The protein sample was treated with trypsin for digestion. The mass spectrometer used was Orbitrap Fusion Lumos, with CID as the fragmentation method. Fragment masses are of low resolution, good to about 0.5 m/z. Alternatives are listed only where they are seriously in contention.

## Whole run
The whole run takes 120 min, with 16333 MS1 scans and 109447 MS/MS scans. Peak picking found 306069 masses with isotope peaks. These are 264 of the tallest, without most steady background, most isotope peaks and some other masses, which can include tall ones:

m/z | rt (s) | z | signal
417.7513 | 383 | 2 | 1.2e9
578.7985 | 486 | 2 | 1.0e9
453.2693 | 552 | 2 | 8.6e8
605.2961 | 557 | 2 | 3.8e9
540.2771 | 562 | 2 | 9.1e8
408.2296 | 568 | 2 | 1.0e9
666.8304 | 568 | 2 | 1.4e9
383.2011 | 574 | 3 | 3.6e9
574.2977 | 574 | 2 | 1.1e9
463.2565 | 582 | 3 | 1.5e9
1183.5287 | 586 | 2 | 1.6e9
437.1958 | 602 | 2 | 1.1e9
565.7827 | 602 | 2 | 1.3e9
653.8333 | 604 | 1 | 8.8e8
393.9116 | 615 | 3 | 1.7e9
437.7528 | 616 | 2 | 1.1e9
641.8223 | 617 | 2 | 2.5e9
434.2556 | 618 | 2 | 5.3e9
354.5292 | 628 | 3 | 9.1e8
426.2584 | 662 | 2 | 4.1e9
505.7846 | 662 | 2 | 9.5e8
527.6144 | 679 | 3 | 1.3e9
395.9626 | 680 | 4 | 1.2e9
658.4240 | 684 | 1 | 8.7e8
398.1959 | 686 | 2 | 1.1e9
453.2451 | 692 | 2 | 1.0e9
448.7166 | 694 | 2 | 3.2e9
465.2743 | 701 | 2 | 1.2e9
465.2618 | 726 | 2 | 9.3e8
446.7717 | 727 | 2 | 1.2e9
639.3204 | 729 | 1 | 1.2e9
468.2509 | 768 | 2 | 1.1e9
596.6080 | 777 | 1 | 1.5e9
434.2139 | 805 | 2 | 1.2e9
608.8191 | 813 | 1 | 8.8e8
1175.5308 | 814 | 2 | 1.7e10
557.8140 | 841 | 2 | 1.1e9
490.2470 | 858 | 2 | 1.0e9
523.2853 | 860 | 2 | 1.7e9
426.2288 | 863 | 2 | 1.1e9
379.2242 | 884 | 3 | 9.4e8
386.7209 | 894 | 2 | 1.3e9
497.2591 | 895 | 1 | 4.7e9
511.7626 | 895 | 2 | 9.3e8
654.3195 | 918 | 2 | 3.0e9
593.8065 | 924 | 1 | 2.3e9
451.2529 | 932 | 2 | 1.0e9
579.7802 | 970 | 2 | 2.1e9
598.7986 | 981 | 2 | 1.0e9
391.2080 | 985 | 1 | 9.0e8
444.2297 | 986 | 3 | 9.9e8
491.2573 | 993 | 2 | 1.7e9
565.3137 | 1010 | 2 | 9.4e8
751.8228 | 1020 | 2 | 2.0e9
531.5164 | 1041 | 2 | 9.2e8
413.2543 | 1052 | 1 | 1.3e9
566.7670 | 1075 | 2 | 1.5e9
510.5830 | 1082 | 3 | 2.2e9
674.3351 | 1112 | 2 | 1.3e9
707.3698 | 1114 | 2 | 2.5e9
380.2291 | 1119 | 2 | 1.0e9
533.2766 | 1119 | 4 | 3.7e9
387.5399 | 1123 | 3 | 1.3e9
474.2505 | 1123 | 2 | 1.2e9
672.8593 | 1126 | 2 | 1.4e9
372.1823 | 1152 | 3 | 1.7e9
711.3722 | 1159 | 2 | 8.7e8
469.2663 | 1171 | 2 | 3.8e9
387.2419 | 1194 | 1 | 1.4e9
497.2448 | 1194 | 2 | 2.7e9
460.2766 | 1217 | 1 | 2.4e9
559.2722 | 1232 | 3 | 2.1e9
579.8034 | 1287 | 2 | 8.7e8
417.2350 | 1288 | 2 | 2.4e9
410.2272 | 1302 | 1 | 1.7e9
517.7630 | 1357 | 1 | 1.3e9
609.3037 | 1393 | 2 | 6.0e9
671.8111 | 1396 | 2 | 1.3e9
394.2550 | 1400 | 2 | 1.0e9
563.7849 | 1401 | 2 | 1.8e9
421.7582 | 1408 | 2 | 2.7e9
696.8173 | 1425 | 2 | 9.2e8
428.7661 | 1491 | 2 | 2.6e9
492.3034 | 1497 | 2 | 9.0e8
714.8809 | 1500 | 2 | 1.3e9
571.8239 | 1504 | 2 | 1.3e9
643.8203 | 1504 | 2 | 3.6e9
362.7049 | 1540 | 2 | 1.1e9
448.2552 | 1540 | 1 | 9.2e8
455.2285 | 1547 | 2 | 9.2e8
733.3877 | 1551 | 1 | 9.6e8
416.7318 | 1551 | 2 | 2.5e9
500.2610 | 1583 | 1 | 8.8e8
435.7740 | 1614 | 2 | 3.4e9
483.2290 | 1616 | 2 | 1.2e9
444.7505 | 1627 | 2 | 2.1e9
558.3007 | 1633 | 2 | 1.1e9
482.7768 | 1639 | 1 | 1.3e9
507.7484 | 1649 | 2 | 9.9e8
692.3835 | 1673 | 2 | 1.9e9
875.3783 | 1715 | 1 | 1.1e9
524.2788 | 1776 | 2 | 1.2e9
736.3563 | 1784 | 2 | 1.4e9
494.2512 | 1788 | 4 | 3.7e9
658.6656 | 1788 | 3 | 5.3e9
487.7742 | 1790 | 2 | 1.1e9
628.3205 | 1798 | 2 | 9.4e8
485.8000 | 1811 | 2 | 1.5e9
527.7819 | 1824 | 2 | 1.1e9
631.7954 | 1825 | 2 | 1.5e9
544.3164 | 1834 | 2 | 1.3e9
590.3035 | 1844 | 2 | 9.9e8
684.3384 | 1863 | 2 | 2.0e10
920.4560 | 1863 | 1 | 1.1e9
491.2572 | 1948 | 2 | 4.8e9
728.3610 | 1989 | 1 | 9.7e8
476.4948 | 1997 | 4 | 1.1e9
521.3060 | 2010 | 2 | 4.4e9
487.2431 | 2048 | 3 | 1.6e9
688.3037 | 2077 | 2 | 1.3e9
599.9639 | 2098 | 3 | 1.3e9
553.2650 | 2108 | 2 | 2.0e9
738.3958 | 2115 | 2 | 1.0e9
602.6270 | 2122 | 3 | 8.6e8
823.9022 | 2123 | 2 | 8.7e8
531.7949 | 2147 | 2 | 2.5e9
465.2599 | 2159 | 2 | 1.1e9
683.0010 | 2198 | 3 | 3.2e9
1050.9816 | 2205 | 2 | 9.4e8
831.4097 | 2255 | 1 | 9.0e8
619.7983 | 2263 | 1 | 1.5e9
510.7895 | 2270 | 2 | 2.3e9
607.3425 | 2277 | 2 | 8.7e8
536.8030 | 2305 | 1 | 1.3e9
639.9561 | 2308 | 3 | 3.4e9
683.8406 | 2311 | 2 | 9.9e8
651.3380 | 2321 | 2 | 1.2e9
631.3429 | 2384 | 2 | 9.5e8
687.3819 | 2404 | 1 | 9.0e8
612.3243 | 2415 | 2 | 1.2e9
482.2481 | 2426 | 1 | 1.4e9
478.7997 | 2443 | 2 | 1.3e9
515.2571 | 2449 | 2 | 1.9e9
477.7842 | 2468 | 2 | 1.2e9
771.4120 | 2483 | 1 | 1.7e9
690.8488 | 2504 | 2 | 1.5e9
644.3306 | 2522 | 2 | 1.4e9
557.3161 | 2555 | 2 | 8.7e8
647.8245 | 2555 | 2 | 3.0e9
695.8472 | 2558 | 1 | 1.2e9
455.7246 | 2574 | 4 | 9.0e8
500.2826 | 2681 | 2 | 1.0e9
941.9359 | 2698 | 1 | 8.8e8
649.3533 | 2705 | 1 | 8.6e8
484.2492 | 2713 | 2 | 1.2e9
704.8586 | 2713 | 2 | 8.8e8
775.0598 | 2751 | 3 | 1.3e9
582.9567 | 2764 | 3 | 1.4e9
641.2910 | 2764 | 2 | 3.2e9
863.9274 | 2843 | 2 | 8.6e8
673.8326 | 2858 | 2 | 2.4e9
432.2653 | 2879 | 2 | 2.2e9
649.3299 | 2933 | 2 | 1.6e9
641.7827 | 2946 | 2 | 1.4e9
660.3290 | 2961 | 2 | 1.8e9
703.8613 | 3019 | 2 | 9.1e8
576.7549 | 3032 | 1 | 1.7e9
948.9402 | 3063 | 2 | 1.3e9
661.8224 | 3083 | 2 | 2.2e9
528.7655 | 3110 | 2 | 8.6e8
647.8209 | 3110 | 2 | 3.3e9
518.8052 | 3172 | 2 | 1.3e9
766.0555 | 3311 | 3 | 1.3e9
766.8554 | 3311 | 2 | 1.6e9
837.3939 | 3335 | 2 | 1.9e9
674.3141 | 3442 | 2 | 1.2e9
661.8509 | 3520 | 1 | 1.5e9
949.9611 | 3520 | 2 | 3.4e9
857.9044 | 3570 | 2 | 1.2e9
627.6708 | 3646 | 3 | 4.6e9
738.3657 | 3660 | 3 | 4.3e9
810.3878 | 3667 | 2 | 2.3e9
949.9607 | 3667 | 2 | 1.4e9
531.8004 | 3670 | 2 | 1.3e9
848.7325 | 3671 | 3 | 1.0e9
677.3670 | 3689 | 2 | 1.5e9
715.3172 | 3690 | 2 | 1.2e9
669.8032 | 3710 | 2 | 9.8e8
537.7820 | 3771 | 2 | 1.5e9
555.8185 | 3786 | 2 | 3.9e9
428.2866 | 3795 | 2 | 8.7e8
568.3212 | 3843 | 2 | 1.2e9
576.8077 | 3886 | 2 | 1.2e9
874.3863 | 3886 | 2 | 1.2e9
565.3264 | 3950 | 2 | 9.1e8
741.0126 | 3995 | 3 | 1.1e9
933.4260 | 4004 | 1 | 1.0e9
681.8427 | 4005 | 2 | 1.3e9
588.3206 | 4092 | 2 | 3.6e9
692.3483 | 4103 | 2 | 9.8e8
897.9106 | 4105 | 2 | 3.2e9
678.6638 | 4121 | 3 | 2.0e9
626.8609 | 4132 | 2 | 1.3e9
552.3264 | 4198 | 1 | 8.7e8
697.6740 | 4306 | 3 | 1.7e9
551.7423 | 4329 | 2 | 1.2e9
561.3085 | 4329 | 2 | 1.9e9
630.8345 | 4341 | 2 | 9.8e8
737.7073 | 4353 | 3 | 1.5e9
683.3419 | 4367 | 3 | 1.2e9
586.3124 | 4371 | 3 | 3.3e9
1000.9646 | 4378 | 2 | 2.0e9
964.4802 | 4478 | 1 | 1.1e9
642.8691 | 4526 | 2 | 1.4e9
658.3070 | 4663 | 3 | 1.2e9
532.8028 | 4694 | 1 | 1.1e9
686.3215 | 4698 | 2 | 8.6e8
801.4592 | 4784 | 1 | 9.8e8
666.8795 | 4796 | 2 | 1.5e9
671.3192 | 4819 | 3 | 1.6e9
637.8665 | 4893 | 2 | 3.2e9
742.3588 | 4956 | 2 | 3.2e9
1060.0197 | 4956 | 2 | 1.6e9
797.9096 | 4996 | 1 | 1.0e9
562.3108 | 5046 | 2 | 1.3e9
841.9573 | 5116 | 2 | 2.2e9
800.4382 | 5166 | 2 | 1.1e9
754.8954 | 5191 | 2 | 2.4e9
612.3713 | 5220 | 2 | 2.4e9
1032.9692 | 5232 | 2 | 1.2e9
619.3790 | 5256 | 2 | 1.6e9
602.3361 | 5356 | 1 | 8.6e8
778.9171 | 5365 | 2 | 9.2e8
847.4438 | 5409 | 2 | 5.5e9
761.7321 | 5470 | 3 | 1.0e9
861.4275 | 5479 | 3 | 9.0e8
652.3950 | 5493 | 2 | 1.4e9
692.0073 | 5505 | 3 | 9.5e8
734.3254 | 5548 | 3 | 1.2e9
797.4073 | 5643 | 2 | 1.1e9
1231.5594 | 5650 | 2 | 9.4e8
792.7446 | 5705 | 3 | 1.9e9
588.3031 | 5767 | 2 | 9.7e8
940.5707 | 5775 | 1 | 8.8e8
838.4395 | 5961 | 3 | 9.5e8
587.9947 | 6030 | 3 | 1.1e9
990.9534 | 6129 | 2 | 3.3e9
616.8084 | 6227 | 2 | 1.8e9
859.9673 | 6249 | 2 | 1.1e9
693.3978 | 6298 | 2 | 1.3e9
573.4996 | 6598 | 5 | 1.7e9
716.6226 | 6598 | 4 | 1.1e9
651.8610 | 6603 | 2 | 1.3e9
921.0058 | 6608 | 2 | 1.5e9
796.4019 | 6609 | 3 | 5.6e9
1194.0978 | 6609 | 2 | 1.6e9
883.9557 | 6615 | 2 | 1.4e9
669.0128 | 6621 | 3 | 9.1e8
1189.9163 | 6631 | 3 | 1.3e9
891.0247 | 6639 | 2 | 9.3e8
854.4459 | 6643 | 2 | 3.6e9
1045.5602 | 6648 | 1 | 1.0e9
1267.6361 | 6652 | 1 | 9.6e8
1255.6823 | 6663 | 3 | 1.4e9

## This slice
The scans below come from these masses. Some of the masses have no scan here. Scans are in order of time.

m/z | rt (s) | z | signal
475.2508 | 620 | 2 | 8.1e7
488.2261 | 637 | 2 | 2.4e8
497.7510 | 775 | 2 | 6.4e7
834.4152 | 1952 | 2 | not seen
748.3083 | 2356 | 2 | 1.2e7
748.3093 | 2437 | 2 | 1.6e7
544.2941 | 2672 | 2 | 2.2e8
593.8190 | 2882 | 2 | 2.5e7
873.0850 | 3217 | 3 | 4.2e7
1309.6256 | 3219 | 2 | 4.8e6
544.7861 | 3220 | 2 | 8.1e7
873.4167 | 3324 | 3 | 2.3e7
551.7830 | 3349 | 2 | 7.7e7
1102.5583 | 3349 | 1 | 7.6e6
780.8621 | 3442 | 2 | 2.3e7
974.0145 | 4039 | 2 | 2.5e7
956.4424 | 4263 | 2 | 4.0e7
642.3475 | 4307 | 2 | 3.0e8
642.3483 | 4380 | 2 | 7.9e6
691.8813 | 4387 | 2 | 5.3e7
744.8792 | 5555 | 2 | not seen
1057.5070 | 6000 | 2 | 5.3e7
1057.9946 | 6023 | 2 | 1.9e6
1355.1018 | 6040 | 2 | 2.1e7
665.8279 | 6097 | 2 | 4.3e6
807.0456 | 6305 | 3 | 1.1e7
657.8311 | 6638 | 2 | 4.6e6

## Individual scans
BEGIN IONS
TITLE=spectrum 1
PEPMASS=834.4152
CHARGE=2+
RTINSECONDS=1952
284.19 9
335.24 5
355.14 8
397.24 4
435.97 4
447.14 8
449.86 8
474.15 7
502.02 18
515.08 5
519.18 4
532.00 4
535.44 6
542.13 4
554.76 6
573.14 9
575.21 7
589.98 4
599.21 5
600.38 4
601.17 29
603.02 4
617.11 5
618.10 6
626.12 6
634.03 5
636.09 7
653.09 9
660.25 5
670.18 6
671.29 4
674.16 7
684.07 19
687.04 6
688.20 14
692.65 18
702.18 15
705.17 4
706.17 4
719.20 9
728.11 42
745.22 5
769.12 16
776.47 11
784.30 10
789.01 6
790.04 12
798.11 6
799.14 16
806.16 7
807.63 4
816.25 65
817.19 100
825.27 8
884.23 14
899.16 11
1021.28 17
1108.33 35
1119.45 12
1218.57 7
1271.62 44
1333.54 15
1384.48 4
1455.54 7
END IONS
Annotation: b3+ = 284.19 | b4+ = 397.24 | b5-H2O+ = 542.13 | y10++ = 554.76 | y11++ = 636.09 | y12++ = 692.65 | y13-H2O++ = 719.20 | y13++ = 728.11 | y7+ = 769.12 | b7+ = 784.30 | parent-H2O++ = 825.27 | y8+ = 884.23 | y9+ = 1021.28 | y10+ = 1108.33 | b10+ = 1119.45 | b11+ = 1218.57 | y11+ = 1271.62 | b12+ = 1333.54 | y12+ = 1384.48 | y13+ = 1455.54
Peptide call: VIAIYSHDGYVDSTK (almost certain, 99%)

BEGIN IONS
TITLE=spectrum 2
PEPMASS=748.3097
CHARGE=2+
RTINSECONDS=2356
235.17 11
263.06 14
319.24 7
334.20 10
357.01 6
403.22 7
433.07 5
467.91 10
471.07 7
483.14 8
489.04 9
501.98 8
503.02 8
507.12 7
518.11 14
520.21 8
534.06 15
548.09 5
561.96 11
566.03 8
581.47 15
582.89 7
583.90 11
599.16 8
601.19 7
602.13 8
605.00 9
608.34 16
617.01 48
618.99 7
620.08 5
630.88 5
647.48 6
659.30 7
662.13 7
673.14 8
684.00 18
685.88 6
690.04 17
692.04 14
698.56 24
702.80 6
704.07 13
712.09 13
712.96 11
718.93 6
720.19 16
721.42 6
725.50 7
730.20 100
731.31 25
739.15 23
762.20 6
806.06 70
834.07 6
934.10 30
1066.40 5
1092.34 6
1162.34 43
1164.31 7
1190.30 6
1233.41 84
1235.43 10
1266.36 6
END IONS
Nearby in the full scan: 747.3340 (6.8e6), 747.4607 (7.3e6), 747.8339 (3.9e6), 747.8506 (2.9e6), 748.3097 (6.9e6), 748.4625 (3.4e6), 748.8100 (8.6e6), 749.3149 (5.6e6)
Annotation: b2+ = 263.06 | b3+ = 334.20 | a4+ = 534.06 | b4+ = 561.96 | y9++ = 581.47 | y4+ = 605.00 | y10++ = 617.01 | a5+ = 662.13 | b5-NH3+ = 673.14 | b5+ = 690.04 | y5+ = 692.04 | y11++ = 698.56 | b6-NH3+ = 730.20 | b6-NH3+ isotope = 731.31 | parent-H2O++ = 739.15 | y7+ = 806.06 | y8+ = 934.10 | y9+ = 1162.34 | b10+ = 1190.30 | y10+ = 1233.41
Peptide call: VYAC[+125.0477]QGGSC[+125.0477]AMR (almost certain, 99%)

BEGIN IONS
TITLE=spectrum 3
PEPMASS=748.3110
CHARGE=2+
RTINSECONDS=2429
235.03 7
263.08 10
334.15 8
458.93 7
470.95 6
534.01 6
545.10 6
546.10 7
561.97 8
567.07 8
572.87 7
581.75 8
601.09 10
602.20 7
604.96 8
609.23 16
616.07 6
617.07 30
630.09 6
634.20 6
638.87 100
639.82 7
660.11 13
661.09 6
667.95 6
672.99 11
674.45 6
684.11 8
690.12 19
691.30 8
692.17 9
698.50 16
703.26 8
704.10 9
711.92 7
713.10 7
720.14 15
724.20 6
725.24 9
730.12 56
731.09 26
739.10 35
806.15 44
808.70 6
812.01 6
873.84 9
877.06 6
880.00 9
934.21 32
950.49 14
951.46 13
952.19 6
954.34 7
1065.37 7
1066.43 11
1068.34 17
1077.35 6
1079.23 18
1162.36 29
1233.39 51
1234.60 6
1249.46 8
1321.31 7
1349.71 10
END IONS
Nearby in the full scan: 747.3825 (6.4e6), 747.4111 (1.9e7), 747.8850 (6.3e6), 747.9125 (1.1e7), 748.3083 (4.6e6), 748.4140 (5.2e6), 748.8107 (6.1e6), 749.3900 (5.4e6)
Same precursor as scan 2. The peaks in common include scan 2's y4+, y5+, y7+, y8+, y9+, y9++, y10+ and y10++.
Annotation: a2+ = 235.03 | b2+ = 263.08 | b3+ = 334.15 | a4+ = 534.01 | b4-NH3+ = 545.10 | b4+ = 561.97 | y9++ = 581.75 | y4+ = 604.96 | y10++ = 617.07 | b5-NH3+ = 672.99 | b5+ = 690.12 | b5+ isotope = 691.30 | y5+ = 692.17 | b6-NH3+ = 730.12 | b6-NH3+ isotope = 731.09 | parent-H2O++ = 739.10 | y7+ = 806.15 | y8+ = 934.21 | y9+ = 1162.36 | y10+ = 1233.39 | b11+ = 1321.31
Peptide call: VYAC[+125.0477]QGGSC[+125.0477]AMR (almost certain, 99%)

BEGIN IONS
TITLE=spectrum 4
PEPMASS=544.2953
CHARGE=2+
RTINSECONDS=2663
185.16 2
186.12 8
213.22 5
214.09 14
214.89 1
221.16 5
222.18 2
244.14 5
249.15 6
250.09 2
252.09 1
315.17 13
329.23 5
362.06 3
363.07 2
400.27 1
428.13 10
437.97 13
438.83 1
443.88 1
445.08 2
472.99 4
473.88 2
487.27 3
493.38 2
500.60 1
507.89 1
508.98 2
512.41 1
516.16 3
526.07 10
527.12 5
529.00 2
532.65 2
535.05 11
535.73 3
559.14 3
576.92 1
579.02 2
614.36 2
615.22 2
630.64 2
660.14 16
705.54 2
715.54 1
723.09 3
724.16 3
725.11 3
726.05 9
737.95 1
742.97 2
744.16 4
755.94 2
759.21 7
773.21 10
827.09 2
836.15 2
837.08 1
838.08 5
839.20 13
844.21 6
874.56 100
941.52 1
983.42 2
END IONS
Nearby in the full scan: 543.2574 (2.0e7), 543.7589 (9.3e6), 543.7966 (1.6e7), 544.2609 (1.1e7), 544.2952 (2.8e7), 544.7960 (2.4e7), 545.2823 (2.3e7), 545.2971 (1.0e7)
Annotation: a2+ = 186.12 | b2+ = 214.09 | y2+ = 244.14 | y3+ = 315.17 | y4+ or b4+ = 428.13 | y8++ = 437.97 | y9++ = 487.27 | b5+ = 529.00 | parent-H2O++ = 535.05 | y5+ = 559.14 | y6+ or b6+ = 660.14 | y7+ = 759.21 | b7+ = 773.21 | b8+ = 844.21 | y8+ = 874.56
Peptide call: NVDVTMIAPK (almost certain, 99%)

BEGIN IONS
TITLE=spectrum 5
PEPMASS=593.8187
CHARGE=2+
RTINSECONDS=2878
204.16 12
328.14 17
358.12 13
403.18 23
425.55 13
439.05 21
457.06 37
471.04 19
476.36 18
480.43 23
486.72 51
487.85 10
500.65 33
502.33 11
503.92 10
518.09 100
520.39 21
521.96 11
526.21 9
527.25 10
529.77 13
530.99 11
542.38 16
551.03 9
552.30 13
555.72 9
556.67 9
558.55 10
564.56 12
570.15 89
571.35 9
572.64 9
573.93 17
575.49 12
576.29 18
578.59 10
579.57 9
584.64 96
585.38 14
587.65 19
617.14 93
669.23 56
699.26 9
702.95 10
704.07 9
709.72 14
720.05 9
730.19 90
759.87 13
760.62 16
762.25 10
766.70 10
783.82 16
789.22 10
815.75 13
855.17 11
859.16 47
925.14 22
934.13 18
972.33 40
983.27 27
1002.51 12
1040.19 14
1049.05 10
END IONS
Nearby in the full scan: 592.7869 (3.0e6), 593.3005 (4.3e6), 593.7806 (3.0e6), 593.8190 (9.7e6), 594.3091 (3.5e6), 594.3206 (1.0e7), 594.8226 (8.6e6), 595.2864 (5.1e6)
Annotation: y2+ = 204.16 | b3+ = 328.14 | y4+ = 403.18 | b4-H2O+ = 439.05 | b4+ = 457.06 | y9++ = 486.72 | y5+ = 518.09 | b5+ = 570.15 | parent-H2O++ = 584.64 | y6+ = 617.14 | b6+ = 669.23 | y7+ = 730.19 | b8+ = 855.17 | y8+ = 859.16 | y9+ = 972.33 | b9+ = 983.27 | b10+ = 1040.19
Peptide call: VDLELVDAQGK (almost certain, 99%)

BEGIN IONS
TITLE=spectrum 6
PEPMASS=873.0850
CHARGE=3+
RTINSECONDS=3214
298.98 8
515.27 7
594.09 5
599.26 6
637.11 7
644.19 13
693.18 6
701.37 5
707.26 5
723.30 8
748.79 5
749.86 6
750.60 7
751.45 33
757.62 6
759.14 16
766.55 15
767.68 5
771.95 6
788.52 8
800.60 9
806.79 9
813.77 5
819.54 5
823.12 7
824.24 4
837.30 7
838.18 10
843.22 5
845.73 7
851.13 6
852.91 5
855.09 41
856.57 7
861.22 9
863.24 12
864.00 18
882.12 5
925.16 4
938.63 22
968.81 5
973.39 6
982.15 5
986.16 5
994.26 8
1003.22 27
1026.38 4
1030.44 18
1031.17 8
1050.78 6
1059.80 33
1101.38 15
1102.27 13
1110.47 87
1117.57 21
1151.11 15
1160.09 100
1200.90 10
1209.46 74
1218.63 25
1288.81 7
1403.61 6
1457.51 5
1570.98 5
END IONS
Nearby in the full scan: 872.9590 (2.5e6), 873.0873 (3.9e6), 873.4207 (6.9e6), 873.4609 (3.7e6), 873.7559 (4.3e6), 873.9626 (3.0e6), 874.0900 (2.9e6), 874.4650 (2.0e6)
Annotation: b3+ = 298.98 | y5+ = 637.11 | b12++ = 644.19 | y21+++ = 806.79 | y14++ or b8-NH3+ = 838.18 | y15++ = 882.12 | y16++ = 938.63 | b18-H2O++ = 982.15 | y17++ = 1003.22 | y18++ = 1059.80 | y19++ = 1110.47 | y20-H2O++ = 1151.11 | y20++ = 1160.09 | y21-H2O++ or y21-NH3++ = 1200.90 | y21++ = 1209.46
Peptide call: AQVVTIENSVMDHNNNTIQNGYR (almost certain, 99%)

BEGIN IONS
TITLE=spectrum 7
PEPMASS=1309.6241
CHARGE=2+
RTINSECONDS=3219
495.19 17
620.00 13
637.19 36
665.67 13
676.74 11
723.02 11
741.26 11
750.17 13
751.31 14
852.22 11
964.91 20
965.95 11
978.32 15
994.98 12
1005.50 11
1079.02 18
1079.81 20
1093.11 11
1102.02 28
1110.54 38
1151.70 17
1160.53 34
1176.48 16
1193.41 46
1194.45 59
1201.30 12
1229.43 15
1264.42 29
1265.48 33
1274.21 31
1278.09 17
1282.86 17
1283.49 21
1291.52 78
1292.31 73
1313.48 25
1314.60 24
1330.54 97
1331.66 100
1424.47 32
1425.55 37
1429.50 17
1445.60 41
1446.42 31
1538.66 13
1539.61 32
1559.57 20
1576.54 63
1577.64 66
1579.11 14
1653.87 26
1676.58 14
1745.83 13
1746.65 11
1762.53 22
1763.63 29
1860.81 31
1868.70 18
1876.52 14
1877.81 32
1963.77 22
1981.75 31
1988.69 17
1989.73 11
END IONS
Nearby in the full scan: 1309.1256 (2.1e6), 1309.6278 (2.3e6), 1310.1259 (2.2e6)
Annotation: y5+ = 637.19 | b7+ = 741.26 | y6+ = 750.17 | y17-H2O++ = 994.98 | y19-H2O++ = 1102.02 | y20++ = 1160.53 | y10-H2O+ = 1176.48 | y10+ = 1194.45 | y22++ = 1274.21 | y11-H2O+ = 1313.48 | y11-H2O+ isotope = 1314.60 | y11+ = 1331.66 | b13+ = 1424.47 | y12-NH3+ = 1429.50 | b14+ = 1539.61 | y13-H2O+ = 1559.57 | b15+ = 1653.87 | y14+ = 1676.58 | y15+ = 1763.63 | b17+ = 1868.70 | y16+ = 1877.81 | b18-H2O+ = 1963.77 | b18+ = 1981.75 | y17-H2O+ = 1988.69 | y17-H2O+ isotope = 1989.73
Peptide call: AQVVTIENSVMDHN[+0.9840]NNTIQNGYR (more likely than not, 65%); or AQVVTIENSVMDHNN[+0.9840]NTIQNGYR (less likely, 15%)

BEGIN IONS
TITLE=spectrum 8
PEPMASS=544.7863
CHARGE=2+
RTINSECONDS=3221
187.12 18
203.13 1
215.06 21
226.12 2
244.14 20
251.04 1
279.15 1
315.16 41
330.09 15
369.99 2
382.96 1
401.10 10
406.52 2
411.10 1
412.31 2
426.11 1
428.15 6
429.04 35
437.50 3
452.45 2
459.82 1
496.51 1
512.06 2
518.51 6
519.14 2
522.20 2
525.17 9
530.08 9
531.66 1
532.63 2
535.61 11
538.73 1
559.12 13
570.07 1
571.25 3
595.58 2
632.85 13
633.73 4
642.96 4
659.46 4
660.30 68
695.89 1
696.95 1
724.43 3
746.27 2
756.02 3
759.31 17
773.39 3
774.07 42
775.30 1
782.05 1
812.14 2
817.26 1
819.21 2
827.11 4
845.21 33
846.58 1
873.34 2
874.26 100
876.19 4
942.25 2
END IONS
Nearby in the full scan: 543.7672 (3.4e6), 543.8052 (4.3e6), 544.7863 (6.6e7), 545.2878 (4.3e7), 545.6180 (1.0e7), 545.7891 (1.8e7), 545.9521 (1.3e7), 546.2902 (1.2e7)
Relative to scan 4, the neutral mass is about 0.98 Da heavier. The peaks in common include scan 4's y2+, y3+, y5+, y7+ and y8+.
Annotation: a2+ = 187.12 | b2+ = 215.06 | y2-H2O+ = 226.12 | y2+ = 244.14 | y3+ = 315.16 | b3+ = 330.09 | a4+ = 401.10 | y4+ = 428.15 | b4+ = 429.04 | b5-H2O+ = 512.06 | b5+ = 530.08 | parent-H2O++ = 535.61 | y5+ = 559.12 | y6+ = 660.30 | y7+ = 759.31 | b7+ = 774.07 | b8-H2O+ = 827.11 | b8+ = 845.21 | y8+ = 874.26
Peptide call: N[+0.9840]VDVTMIAPK (almost certain, 98%)

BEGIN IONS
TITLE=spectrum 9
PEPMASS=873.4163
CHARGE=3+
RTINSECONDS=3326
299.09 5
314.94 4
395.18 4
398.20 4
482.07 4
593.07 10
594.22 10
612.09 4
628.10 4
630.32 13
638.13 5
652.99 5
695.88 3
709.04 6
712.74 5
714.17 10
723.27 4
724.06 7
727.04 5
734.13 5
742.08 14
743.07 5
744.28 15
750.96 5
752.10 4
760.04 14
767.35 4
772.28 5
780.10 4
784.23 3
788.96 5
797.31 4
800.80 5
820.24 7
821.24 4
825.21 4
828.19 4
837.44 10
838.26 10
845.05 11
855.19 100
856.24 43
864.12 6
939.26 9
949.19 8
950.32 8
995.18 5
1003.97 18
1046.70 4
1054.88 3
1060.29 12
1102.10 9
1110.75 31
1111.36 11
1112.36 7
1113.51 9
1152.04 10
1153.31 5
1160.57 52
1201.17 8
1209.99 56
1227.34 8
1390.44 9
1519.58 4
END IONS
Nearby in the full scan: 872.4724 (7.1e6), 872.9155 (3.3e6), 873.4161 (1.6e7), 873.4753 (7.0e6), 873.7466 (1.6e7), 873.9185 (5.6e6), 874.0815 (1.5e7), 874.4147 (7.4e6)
Compared with scan 6, this peptide measures about 0.99 Da heavier. Shared peaks include scan 6's b3+, y18++, y19++ and y20++.
Annotation: b3+ = 299.09 | y3+ = 395.18 | b4+ = 398.20 | y5+ = 638.13 | y12++ = 724.06 | b8-H2O+ = 837.44 | b8+ = 855.19 | b8+ isotope = 856.24 | y16++ = 939.26 | y17++ = 1003.97 | y18++ = 1060.29 | y19-H2O++ = 1102.10 | y19++ = 1110.75 | y20++ = 1160.57 | y21-H2O++ = 1201.17 | y21++ = 1209.99
Peptide call: AQVVTIENSVMDHNNNTIQN[+0.9840]GYR (highly likely, 95%)

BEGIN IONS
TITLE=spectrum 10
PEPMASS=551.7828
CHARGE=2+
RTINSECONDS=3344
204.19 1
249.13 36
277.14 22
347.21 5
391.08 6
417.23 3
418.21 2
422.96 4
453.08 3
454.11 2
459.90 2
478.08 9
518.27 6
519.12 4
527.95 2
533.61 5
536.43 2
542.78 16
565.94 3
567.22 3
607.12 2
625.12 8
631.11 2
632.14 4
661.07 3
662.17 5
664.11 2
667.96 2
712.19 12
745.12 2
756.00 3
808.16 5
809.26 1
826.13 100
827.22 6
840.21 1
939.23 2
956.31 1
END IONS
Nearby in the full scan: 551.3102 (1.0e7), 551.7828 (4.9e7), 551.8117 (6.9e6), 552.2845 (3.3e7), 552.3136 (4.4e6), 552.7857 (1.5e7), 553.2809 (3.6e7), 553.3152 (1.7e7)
Annotation: a2+ = 249.13 | b2+ = 277.14 | y3+ = 347.21 | b3+ = 391.08 | y4+ or b4+ = 478.08 | parent-H2O++ = 542.78 | y5+ or b5+ = 625.12 | y6+ = 712.19 | b6+ = 756.00 | y7-H2O+ = 808.16 | y7+ = 826.13 | y7+ isotope = 827.22 | b8+ = 956.31
Peptide call: YINSFMSLK (almost certain, 99%)

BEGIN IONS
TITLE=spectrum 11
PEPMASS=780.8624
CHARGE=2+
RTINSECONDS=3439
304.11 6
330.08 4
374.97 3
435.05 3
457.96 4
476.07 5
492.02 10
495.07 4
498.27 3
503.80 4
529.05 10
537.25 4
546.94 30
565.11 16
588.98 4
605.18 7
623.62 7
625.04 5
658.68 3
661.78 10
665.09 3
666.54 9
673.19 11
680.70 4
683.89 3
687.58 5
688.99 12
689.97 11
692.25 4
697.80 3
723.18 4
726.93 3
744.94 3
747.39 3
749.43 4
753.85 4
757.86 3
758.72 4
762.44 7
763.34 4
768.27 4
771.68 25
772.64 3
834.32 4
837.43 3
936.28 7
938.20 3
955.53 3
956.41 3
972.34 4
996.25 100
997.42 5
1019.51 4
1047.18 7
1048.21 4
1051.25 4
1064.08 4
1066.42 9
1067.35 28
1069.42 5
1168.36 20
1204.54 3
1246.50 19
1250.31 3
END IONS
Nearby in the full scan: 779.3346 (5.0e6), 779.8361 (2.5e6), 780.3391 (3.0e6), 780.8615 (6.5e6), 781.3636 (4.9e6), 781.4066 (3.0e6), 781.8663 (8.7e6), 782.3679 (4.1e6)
Annotation: b4-H2O+ = 374.97 | y3+ = 435.05 | b5-H2O+ = 476.07 | y4+ = 492.02 | a6+ = 537.25 | b6-H2O+ = 546.94 | b6+ = 565.11 | y5+ = 605.18 | y12-H2O++ = 661.78 | y6+ = 768.27 | parent-H2O++ = 771.68 | b9-H2O+ = 938.20 | y8+ = 996.25 | y8+ isotope = 997.42 | y9+ = 1067.35 | b10+ = 1069.42 | y10+ = 1168.36
Peptide call: YGTATAPMYLGMER (almost certain, 99%)

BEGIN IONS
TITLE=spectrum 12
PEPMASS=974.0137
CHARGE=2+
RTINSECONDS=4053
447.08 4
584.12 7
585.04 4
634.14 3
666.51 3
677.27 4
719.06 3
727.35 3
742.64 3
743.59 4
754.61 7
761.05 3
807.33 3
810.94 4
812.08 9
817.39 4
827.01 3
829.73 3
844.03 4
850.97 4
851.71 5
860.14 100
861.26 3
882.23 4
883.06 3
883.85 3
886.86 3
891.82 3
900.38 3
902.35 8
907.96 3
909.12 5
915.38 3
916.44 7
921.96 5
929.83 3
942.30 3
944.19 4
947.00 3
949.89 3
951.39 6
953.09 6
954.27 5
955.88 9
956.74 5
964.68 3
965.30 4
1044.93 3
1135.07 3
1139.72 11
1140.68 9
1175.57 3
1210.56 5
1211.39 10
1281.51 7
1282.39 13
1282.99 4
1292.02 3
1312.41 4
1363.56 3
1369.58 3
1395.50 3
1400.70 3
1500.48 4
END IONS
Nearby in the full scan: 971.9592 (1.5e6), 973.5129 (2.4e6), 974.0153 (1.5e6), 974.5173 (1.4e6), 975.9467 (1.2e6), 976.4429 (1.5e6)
Annotation: y4+ = 447.08 | y5+ = 584.12 | b8+ = 807.33 | y18++ = 860.14 | y9+ = 882.23 | y12+ = 1139.72 | y12+ isotope = 1140.68 | b13-NH3+ = 1175.57 | y13+ = 1210.56 | y14+ = 1281.51
Peptide call: NIPNLLAAGEAAGGIHGTNR with an M+1 precursor (highly likely, 95%)

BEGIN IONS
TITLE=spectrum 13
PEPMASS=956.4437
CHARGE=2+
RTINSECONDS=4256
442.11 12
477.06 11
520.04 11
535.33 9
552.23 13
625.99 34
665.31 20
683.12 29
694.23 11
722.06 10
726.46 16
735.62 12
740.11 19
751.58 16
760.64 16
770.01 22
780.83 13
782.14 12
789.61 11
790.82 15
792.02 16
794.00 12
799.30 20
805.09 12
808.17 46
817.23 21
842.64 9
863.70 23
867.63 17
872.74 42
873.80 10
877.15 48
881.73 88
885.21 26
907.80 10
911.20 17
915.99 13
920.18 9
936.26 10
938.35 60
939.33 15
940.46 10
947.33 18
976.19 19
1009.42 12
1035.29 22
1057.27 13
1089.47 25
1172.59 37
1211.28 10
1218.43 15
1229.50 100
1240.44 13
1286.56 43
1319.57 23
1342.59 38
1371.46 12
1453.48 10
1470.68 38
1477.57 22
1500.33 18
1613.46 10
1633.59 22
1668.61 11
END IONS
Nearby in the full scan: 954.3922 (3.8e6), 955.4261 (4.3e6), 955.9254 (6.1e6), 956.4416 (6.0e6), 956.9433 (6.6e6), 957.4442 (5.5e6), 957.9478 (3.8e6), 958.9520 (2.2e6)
Annotation: y3+ = 442.11 | y5+ = 625.99 | b7+ = 694.23 | y6-H2O+ = 722.06 | y6+ = 740.11 | y7+ = 877.15 | b16++ = 881.73 | b9+ = 936.26 | parent-H2O++ = 947.33 | y8+ = 976.19 | b10+ = 1035.29 | y9+ = 1089.47 | b11+ = 1172.59 | y10+ = 1218.43 | b12+ = 1286.56 | y11+ = 1319.57 | b14-NH3+ = 1453.48 | b14+ = 1470.68 | y13+ = 1477.57 | b15+ = 1633.59
Peptide call: YGITGTTEIVHNPSYEM (almost certain, 99%)

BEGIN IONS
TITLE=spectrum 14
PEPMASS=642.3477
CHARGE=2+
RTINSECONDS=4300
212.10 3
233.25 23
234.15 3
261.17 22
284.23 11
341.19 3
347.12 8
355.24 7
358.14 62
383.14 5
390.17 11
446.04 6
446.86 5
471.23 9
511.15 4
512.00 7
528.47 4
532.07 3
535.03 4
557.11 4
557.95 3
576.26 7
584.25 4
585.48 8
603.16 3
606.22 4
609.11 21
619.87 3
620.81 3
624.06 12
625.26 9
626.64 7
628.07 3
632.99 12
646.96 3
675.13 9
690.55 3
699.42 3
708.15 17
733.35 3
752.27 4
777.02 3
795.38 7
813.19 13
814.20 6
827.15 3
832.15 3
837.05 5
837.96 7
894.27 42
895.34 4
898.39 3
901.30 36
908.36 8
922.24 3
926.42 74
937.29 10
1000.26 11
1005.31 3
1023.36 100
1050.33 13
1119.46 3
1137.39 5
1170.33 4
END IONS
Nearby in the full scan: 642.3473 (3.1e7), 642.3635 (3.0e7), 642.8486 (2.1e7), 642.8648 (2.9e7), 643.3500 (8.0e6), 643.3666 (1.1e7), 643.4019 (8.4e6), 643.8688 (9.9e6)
Annotation: b2+ = 261.17 | y3+ = 347.12 | b3+ = 390.17 | y4+ = 446.04 | b5+ = 576.26 | y5+ = 609.11 | parent-H2O++ = 632.99 | b6+ = 675.13 | y6+ = 708.15 | y8+ = 894.27 | y8+ isotope = 895.34 | b8+ = 937.29 | y9-H2O+ = 1005.31 | y9+ = 1023.36 | b9+ = 1050.33 | b10-H2O+ = 1119.46 | b10+ = 1137.39 | y10+ = 1170.33
Peptide call: LFEGEVYVLSK (almost certain, 99%)

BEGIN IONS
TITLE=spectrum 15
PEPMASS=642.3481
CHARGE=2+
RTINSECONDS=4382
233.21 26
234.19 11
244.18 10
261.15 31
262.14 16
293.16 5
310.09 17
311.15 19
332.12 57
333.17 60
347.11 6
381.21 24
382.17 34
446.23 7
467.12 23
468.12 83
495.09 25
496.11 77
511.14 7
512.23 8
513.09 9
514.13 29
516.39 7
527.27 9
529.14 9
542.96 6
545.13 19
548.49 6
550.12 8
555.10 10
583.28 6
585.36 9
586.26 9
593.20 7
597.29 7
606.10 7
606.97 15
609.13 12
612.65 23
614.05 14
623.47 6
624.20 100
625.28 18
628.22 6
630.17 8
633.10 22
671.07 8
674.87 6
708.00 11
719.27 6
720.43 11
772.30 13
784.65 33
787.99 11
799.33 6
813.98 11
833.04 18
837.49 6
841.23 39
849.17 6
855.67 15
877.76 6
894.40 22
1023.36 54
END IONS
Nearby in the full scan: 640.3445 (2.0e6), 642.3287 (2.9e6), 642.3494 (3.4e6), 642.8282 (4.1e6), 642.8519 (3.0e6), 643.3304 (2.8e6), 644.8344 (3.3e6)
The same precursor as scan 14. Recurring here: scan 14's b2+, y3+, y4+, y5+, y8+ and y9+.
Annotation: a2+ = 233.21 | b2+ = 261.15 | y3+ = 347.11 | y4+ = 446.23 | y9++ = 512.23 | y5+ = 609.13 | parent-H2O++ = 633.10 | y7+ = 837.49 | y8+ = 894.40 | y9+ = 1023.36
Peptide call: LFEGEVYVLSK (highly likely, 90%)

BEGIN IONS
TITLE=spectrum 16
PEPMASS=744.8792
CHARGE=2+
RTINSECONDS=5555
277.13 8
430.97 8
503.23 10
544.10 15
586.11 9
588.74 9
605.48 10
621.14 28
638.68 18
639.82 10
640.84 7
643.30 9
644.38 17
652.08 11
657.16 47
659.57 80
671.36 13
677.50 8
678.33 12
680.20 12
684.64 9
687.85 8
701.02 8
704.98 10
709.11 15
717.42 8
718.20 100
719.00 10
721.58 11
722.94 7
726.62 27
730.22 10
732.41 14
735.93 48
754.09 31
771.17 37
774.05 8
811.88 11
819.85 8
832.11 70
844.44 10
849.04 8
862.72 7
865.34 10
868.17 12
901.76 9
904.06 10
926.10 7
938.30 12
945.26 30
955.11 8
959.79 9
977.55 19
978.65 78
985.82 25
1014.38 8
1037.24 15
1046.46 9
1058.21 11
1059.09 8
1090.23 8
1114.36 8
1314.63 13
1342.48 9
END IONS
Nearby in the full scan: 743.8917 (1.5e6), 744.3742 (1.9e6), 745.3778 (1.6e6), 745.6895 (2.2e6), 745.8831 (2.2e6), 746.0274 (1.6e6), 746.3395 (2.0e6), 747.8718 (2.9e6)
Annotation: b4+ = 430.97 | b5+ = 544.10 | y10++ = 586.11 | y5+ = 621.14 | b6+ = 657.16 | y6+ = 718.20 | parent-H2O++ = 735.93 | b7+ = 771.17 | y7+ = 832.11 | b8+ = 868.17 | b9-NH3+ = 938.30 | y8+ = 945.26
Peptide call: GMEIILNPSPFDR (almost certain, 99%)

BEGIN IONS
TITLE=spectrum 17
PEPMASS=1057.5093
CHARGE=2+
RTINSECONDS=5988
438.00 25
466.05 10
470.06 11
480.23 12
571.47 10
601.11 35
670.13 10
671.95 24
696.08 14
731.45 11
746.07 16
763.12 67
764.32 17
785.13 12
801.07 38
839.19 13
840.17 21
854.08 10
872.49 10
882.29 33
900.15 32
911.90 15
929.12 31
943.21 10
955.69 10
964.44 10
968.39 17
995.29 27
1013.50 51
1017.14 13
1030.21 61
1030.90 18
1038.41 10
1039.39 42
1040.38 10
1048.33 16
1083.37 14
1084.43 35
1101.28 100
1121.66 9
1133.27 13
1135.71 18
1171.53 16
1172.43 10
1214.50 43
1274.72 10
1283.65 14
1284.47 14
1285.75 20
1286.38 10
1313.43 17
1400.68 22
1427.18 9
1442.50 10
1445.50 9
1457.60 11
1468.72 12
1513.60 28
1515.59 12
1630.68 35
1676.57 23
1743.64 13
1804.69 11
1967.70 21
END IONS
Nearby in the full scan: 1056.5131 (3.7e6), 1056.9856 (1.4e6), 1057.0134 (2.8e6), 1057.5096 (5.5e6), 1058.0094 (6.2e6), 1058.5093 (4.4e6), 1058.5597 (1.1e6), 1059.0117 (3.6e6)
Annotation: y3+ = 438.00 | b4-H2O+ = 466.05 | y4+ = 601.11 | y5+ = 671.95 | b6-H2O+ = 696.08 | y6+ = 801.07 | y14++ = 872.49 | b7-H2O+ = 882.29 | b7+ = 900.15 | y7+ = 929.12 | b8-H2O+ = 995.29 | b8+ = 1013.50 | y8+ = 1030.21 | parent-H2O++ = 1048.33 | y9-H2O+ = 1083.37 | b9+ = 1084.43 | y9+ = 1101.28 | y10+ = 1214.50 | b11+ = 1313.43 | y11+ = 1400.68 | b12+ = 1442.50 | b13+ = 1513.60 | y12+ = 1515.59 | y13+ = 1630.68 | b14+ = 1676.57 | y14+ = 1743.64 | b16+ = 1967.70
Peptide call: EQIIDDWLATQEAYYQK (almost certain, 99%)

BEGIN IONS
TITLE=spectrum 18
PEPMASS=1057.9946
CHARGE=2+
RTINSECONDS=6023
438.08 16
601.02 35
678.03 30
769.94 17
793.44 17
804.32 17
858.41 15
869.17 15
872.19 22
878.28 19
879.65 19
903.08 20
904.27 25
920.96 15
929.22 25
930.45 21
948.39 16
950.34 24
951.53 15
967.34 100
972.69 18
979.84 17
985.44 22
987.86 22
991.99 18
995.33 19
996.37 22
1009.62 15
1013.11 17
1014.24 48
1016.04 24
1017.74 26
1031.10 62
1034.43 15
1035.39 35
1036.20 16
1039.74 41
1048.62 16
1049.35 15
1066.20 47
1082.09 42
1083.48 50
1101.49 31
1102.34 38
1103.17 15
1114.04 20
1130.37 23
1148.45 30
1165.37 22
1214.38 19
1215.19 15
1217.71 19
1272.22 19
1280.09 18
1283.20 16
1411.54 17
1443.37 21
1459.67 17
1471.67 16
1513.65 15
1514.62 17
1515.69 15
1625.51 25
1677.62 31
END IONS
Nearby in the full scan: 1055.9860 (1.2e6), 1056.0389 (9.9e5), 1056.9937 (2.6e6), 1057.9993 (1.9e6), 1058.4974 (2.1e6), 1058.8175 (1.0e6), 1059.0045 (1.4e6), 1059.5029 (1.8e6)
Annotation: y3+ = 438.08 | y4+ = 601.02 | a7+ = 872.19 | y15++ = 929.22 | b8-H2O+ = 995.33 | b8-NH3+ = 996.37 | y8+ = 1031.10 | parent-H2O++ = 1048.62 | b9-H2O+ = 1066.20 | y9+ = 1102.34 | y9+ isotope = 1103.17 | b12+ = 1443.37 | b13+ = 1514.62 | b13+ isotope = 1515.69 | b14+ = 1677.62
Peptide call: EQIIDDWLATQ[+0.9840]EAYYQK (highly likely, 90%)

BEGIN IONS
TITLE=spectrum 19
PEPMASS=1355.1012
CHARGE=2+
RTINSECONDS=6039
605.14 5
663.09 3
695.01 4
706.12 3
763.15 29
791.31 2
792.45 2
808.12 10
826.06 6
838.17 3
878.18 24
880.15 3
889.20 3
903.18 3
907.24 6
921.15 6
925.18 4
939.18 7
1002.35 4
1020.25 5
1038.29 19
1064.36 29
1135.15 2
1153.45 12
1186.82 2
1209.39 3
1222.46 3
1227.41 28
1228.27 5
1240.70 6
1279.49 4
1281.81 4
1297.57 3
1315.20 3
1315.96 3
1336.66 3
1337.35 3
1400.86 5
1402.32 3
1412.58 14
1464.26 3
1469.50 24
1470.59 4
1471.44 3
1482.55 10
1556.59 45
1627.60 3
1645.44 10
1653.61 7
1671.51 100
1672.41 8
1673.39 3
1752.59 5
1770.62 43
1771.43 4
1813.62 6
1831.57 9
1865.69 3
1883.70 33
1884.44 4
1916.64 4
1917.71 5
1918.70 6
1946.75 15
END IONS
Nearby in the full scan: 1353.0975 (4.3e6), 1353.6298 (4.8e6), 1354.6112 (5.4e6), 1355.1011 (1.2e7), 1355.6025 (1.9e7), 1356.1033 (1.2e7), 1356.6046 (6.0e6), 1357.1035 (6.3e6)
Annotation: y5+ = 605.14 | b6+ = 663.09 | y6+ = 706.12 | y7+ = 763.15 | b7-H2O+ = 808.12 | b7+ = 826.06 | y8+ = 878.18 | b8-H2O+ = 921.15 | b8+ = 939.18 | b9-H2O+ = 1020.25 | b9+ = 1038.29 | y9+ = 1064.36 | b10+ = 1153.45 | y10-H2O+ = 1209.39 | b11-H2O+ = 1222.46 | y10+ = 1227.41 | y10+ isotope = 1228.27 | b12-H2O+ = 1279.49 | b12+ = 1297.57 | y12+ = 1412.58 | y13+ = 1469.50 | y13+ isotope = 1470.59 | b14+ = 1482.55 | y14+ = 1556.59 | b15-H2O+ = 1627.60 | b15+ = 1645.44 | y15-H2O+ = 1653.61 | y15+ = 1671.51 | y15+ isotope = 1672.41 | y16-H2O+ = 1752.59 | y16+ = 1770.62 | y16+ isotope = 1771.43 | b16-H2O+ = 1813.62 | b16+ = 1831.57 | y17-H2O+ = 1865.69 | y17+ = 1883.70 | b17+ = 1946.75
Peptide call: LSSDEMYLVDSGGQYWDGTTDITR (almost certain, 99%)

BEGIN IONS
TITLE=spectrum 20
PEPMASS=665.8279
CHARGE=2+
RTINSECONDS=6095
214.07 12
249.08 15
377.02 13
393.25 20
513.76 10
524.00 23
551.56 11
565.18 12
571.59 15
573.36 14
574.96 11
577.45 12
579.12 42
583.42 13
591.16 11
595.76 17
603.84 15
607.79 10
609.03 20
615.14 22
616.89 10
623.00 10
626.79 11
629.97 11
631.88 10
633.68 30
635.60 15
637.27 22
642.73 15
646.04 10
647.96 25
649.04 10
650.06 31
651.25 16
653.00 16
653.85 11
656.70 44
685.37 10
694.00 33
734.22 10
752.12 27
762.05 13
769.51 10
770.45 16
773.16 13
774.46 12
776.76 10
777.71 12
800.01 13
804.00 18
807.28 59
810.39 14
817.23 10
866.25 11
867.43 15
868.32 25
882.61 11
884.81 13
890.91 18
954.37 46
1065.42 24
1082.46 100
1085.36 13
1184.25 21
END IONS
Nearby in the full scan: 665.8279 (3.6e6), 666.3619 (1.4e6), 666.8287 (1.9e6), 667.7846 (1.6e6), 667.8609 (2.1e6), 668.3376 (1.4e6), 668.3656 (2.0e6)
Annotation: b2+ = 249.08 | b3+ = 377.02 | y3+ = 393.25 | b4+ = 524.00 | y4+ = 579.12 | y9++ = 615.14 | b5+ = 637.27 | parent-H2O++ = 656.70 | y5+ = 694.00 | b6-H2O+ = 734.22 | b6+ = 752.12 | y6+ = 807.28 | y7+ = 954.37 | y8-NH3+ = 1065.42 | y8+ = 1082.46 | b8+ = 1085.36 | b9+ = 1184.25
Peptide call: TM[+15.9949]QFLDWFVK (almost certain, 99%)

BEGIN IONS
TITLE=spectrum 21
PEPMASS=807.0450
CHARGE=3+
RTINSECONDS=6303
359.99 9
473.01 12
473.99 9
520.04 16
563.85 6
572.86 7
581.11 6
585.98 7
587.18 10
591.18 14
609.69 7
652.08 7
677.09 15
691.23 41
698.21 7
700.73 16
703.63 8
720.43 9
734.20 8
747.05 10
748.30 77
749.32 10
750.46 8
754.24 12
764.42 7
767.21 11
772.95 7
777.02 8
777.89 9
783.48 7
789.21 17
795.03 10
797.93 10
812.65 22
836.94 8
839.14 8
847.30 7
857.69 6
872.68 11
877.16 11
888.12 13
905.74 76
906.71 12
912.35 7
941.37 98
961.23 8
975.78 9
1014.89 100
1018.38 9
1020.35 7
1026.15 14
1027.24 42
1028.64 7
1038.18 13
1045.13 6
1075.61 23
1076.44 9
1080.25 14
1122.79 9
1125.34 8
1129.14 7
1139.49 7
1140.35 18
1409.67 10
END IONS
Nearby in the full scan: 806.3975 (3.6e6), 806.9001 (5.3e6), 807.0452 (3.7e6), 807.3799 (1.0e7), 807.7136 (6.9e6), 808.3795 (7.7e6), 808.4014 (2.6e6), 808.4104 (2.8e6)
Annotation: b6-H2O+ = 591.18 | y11++ = 609.69 | y12++ = 691.23 | y15++ = 905.74 | y16++ = 941.37 | y17++ = 1014.89 | b9-H2O+ = 1020.35 | b18-H2O++ = 1027.24
Peptide call: TGTMFAWQDYGVRPDIMTMAK (highly likely, 90%)

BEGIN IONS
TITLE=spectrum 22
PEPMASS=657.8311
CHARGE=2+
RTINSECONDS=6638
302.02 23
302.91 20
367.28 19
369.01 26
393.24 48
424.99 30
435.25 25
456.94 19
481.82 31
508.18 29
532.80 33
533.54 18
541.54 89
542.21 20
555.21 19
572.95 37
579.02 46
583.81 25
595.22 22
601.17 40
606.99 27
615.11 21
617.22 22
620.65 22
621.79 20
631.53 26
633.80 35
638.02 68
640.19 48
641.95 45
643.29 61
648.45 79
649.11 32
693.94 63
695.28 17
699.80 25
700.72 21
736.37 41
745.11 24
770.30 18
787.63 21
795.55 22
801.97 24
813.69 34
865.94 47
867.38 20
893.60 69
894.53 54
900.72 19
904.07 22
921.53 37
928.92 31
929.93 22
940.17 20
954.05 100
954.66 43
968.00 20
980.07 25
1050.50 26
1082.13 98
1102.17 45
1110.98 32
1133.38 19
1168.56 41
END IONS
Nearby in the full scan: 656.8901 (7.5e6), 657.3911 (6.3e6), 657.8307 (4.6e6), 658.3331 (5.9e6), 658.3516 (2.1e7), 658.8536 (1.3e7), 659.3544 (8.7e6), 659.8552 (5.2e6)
Relative to scan 20, the neutral mass is about 15.99 Da lighter. Shared peaks include scan 20's y3+, y4+, y5+, y7+ and y8+. Shifted by that mass: scan 20's b4+ to 508.18, b6+ to 736.37, b9+ to 1168.56.
Annotation: y3+ = 393.24 | b4+ = 508.18 | y4+ = 579.02 | parent-H2O++ = 648.45 | y5+ = 693.94 | b6+ = 736.37 | y7+ = 954.66 | y8+ = 1082.13 | b9+ = 1168.56
Peptide call: TMQFLDWFVK (almost certain, 99%)

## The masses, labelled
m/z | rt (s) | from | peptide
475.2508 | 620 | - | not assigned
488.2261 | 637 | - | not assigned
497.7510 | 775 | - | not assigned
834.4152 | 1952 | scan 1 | VIAIYSHDGYVDSTK
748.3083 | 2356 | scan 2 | VYAC[+125.0477]QGGSC[+125.0477]AMR
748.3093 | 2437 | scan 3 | VYAC[+125.0477]QGGSC[+125.0477]AMR
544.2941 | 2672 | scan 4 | NVDVTMIAPK
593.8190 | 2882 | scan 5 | VDLELVDAQGK
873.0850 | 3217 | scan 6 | AQVVTIENSVMDHNNNTIQNGYR
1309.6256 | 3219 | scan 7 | AQVVTIENSVMDHN[+0.9840]NNTIQNGYR (uncertain)
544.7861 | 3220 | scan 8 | N[+0.9840]VDVTMIAPK
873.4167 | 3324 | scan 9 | AQVVTIENSVMDHNNNTIQN[+0.9840]GYR
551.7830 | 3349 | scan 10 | YINSFMSLK
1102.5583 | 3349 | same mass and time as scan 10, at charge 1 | YINSFMSLK
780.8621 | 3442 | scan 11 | YGTATAPMYLGMER
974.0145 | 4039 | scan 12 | NIPNLLAAGEAAGGIHGTNR with an M+1 precursor
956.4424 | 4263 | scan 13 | YGITGTTEIVHNPSYEM
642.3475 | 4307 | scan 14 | LFEGEVYVLSK
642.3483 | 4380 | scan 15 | LFEGEVYVLSK
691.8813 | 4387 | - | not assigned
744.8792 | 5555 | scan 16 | GMEIILNPSPFDR
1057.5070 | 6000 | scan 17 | EQIIDDWLATQEAYYQK
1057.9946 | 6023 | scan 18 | EQIIDDWLATQ[+0.9840]EAYYQK
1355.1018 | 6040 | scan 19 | LSSDEMYLVDSGGQYWDGTTDITR
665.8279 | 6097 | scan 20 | TM[+15.9949]QFLDWFVK
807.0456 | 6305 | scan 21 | TGTMFAWQDYGVRPDIMTMAK
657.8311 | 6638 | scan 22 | TMQFLDWFVK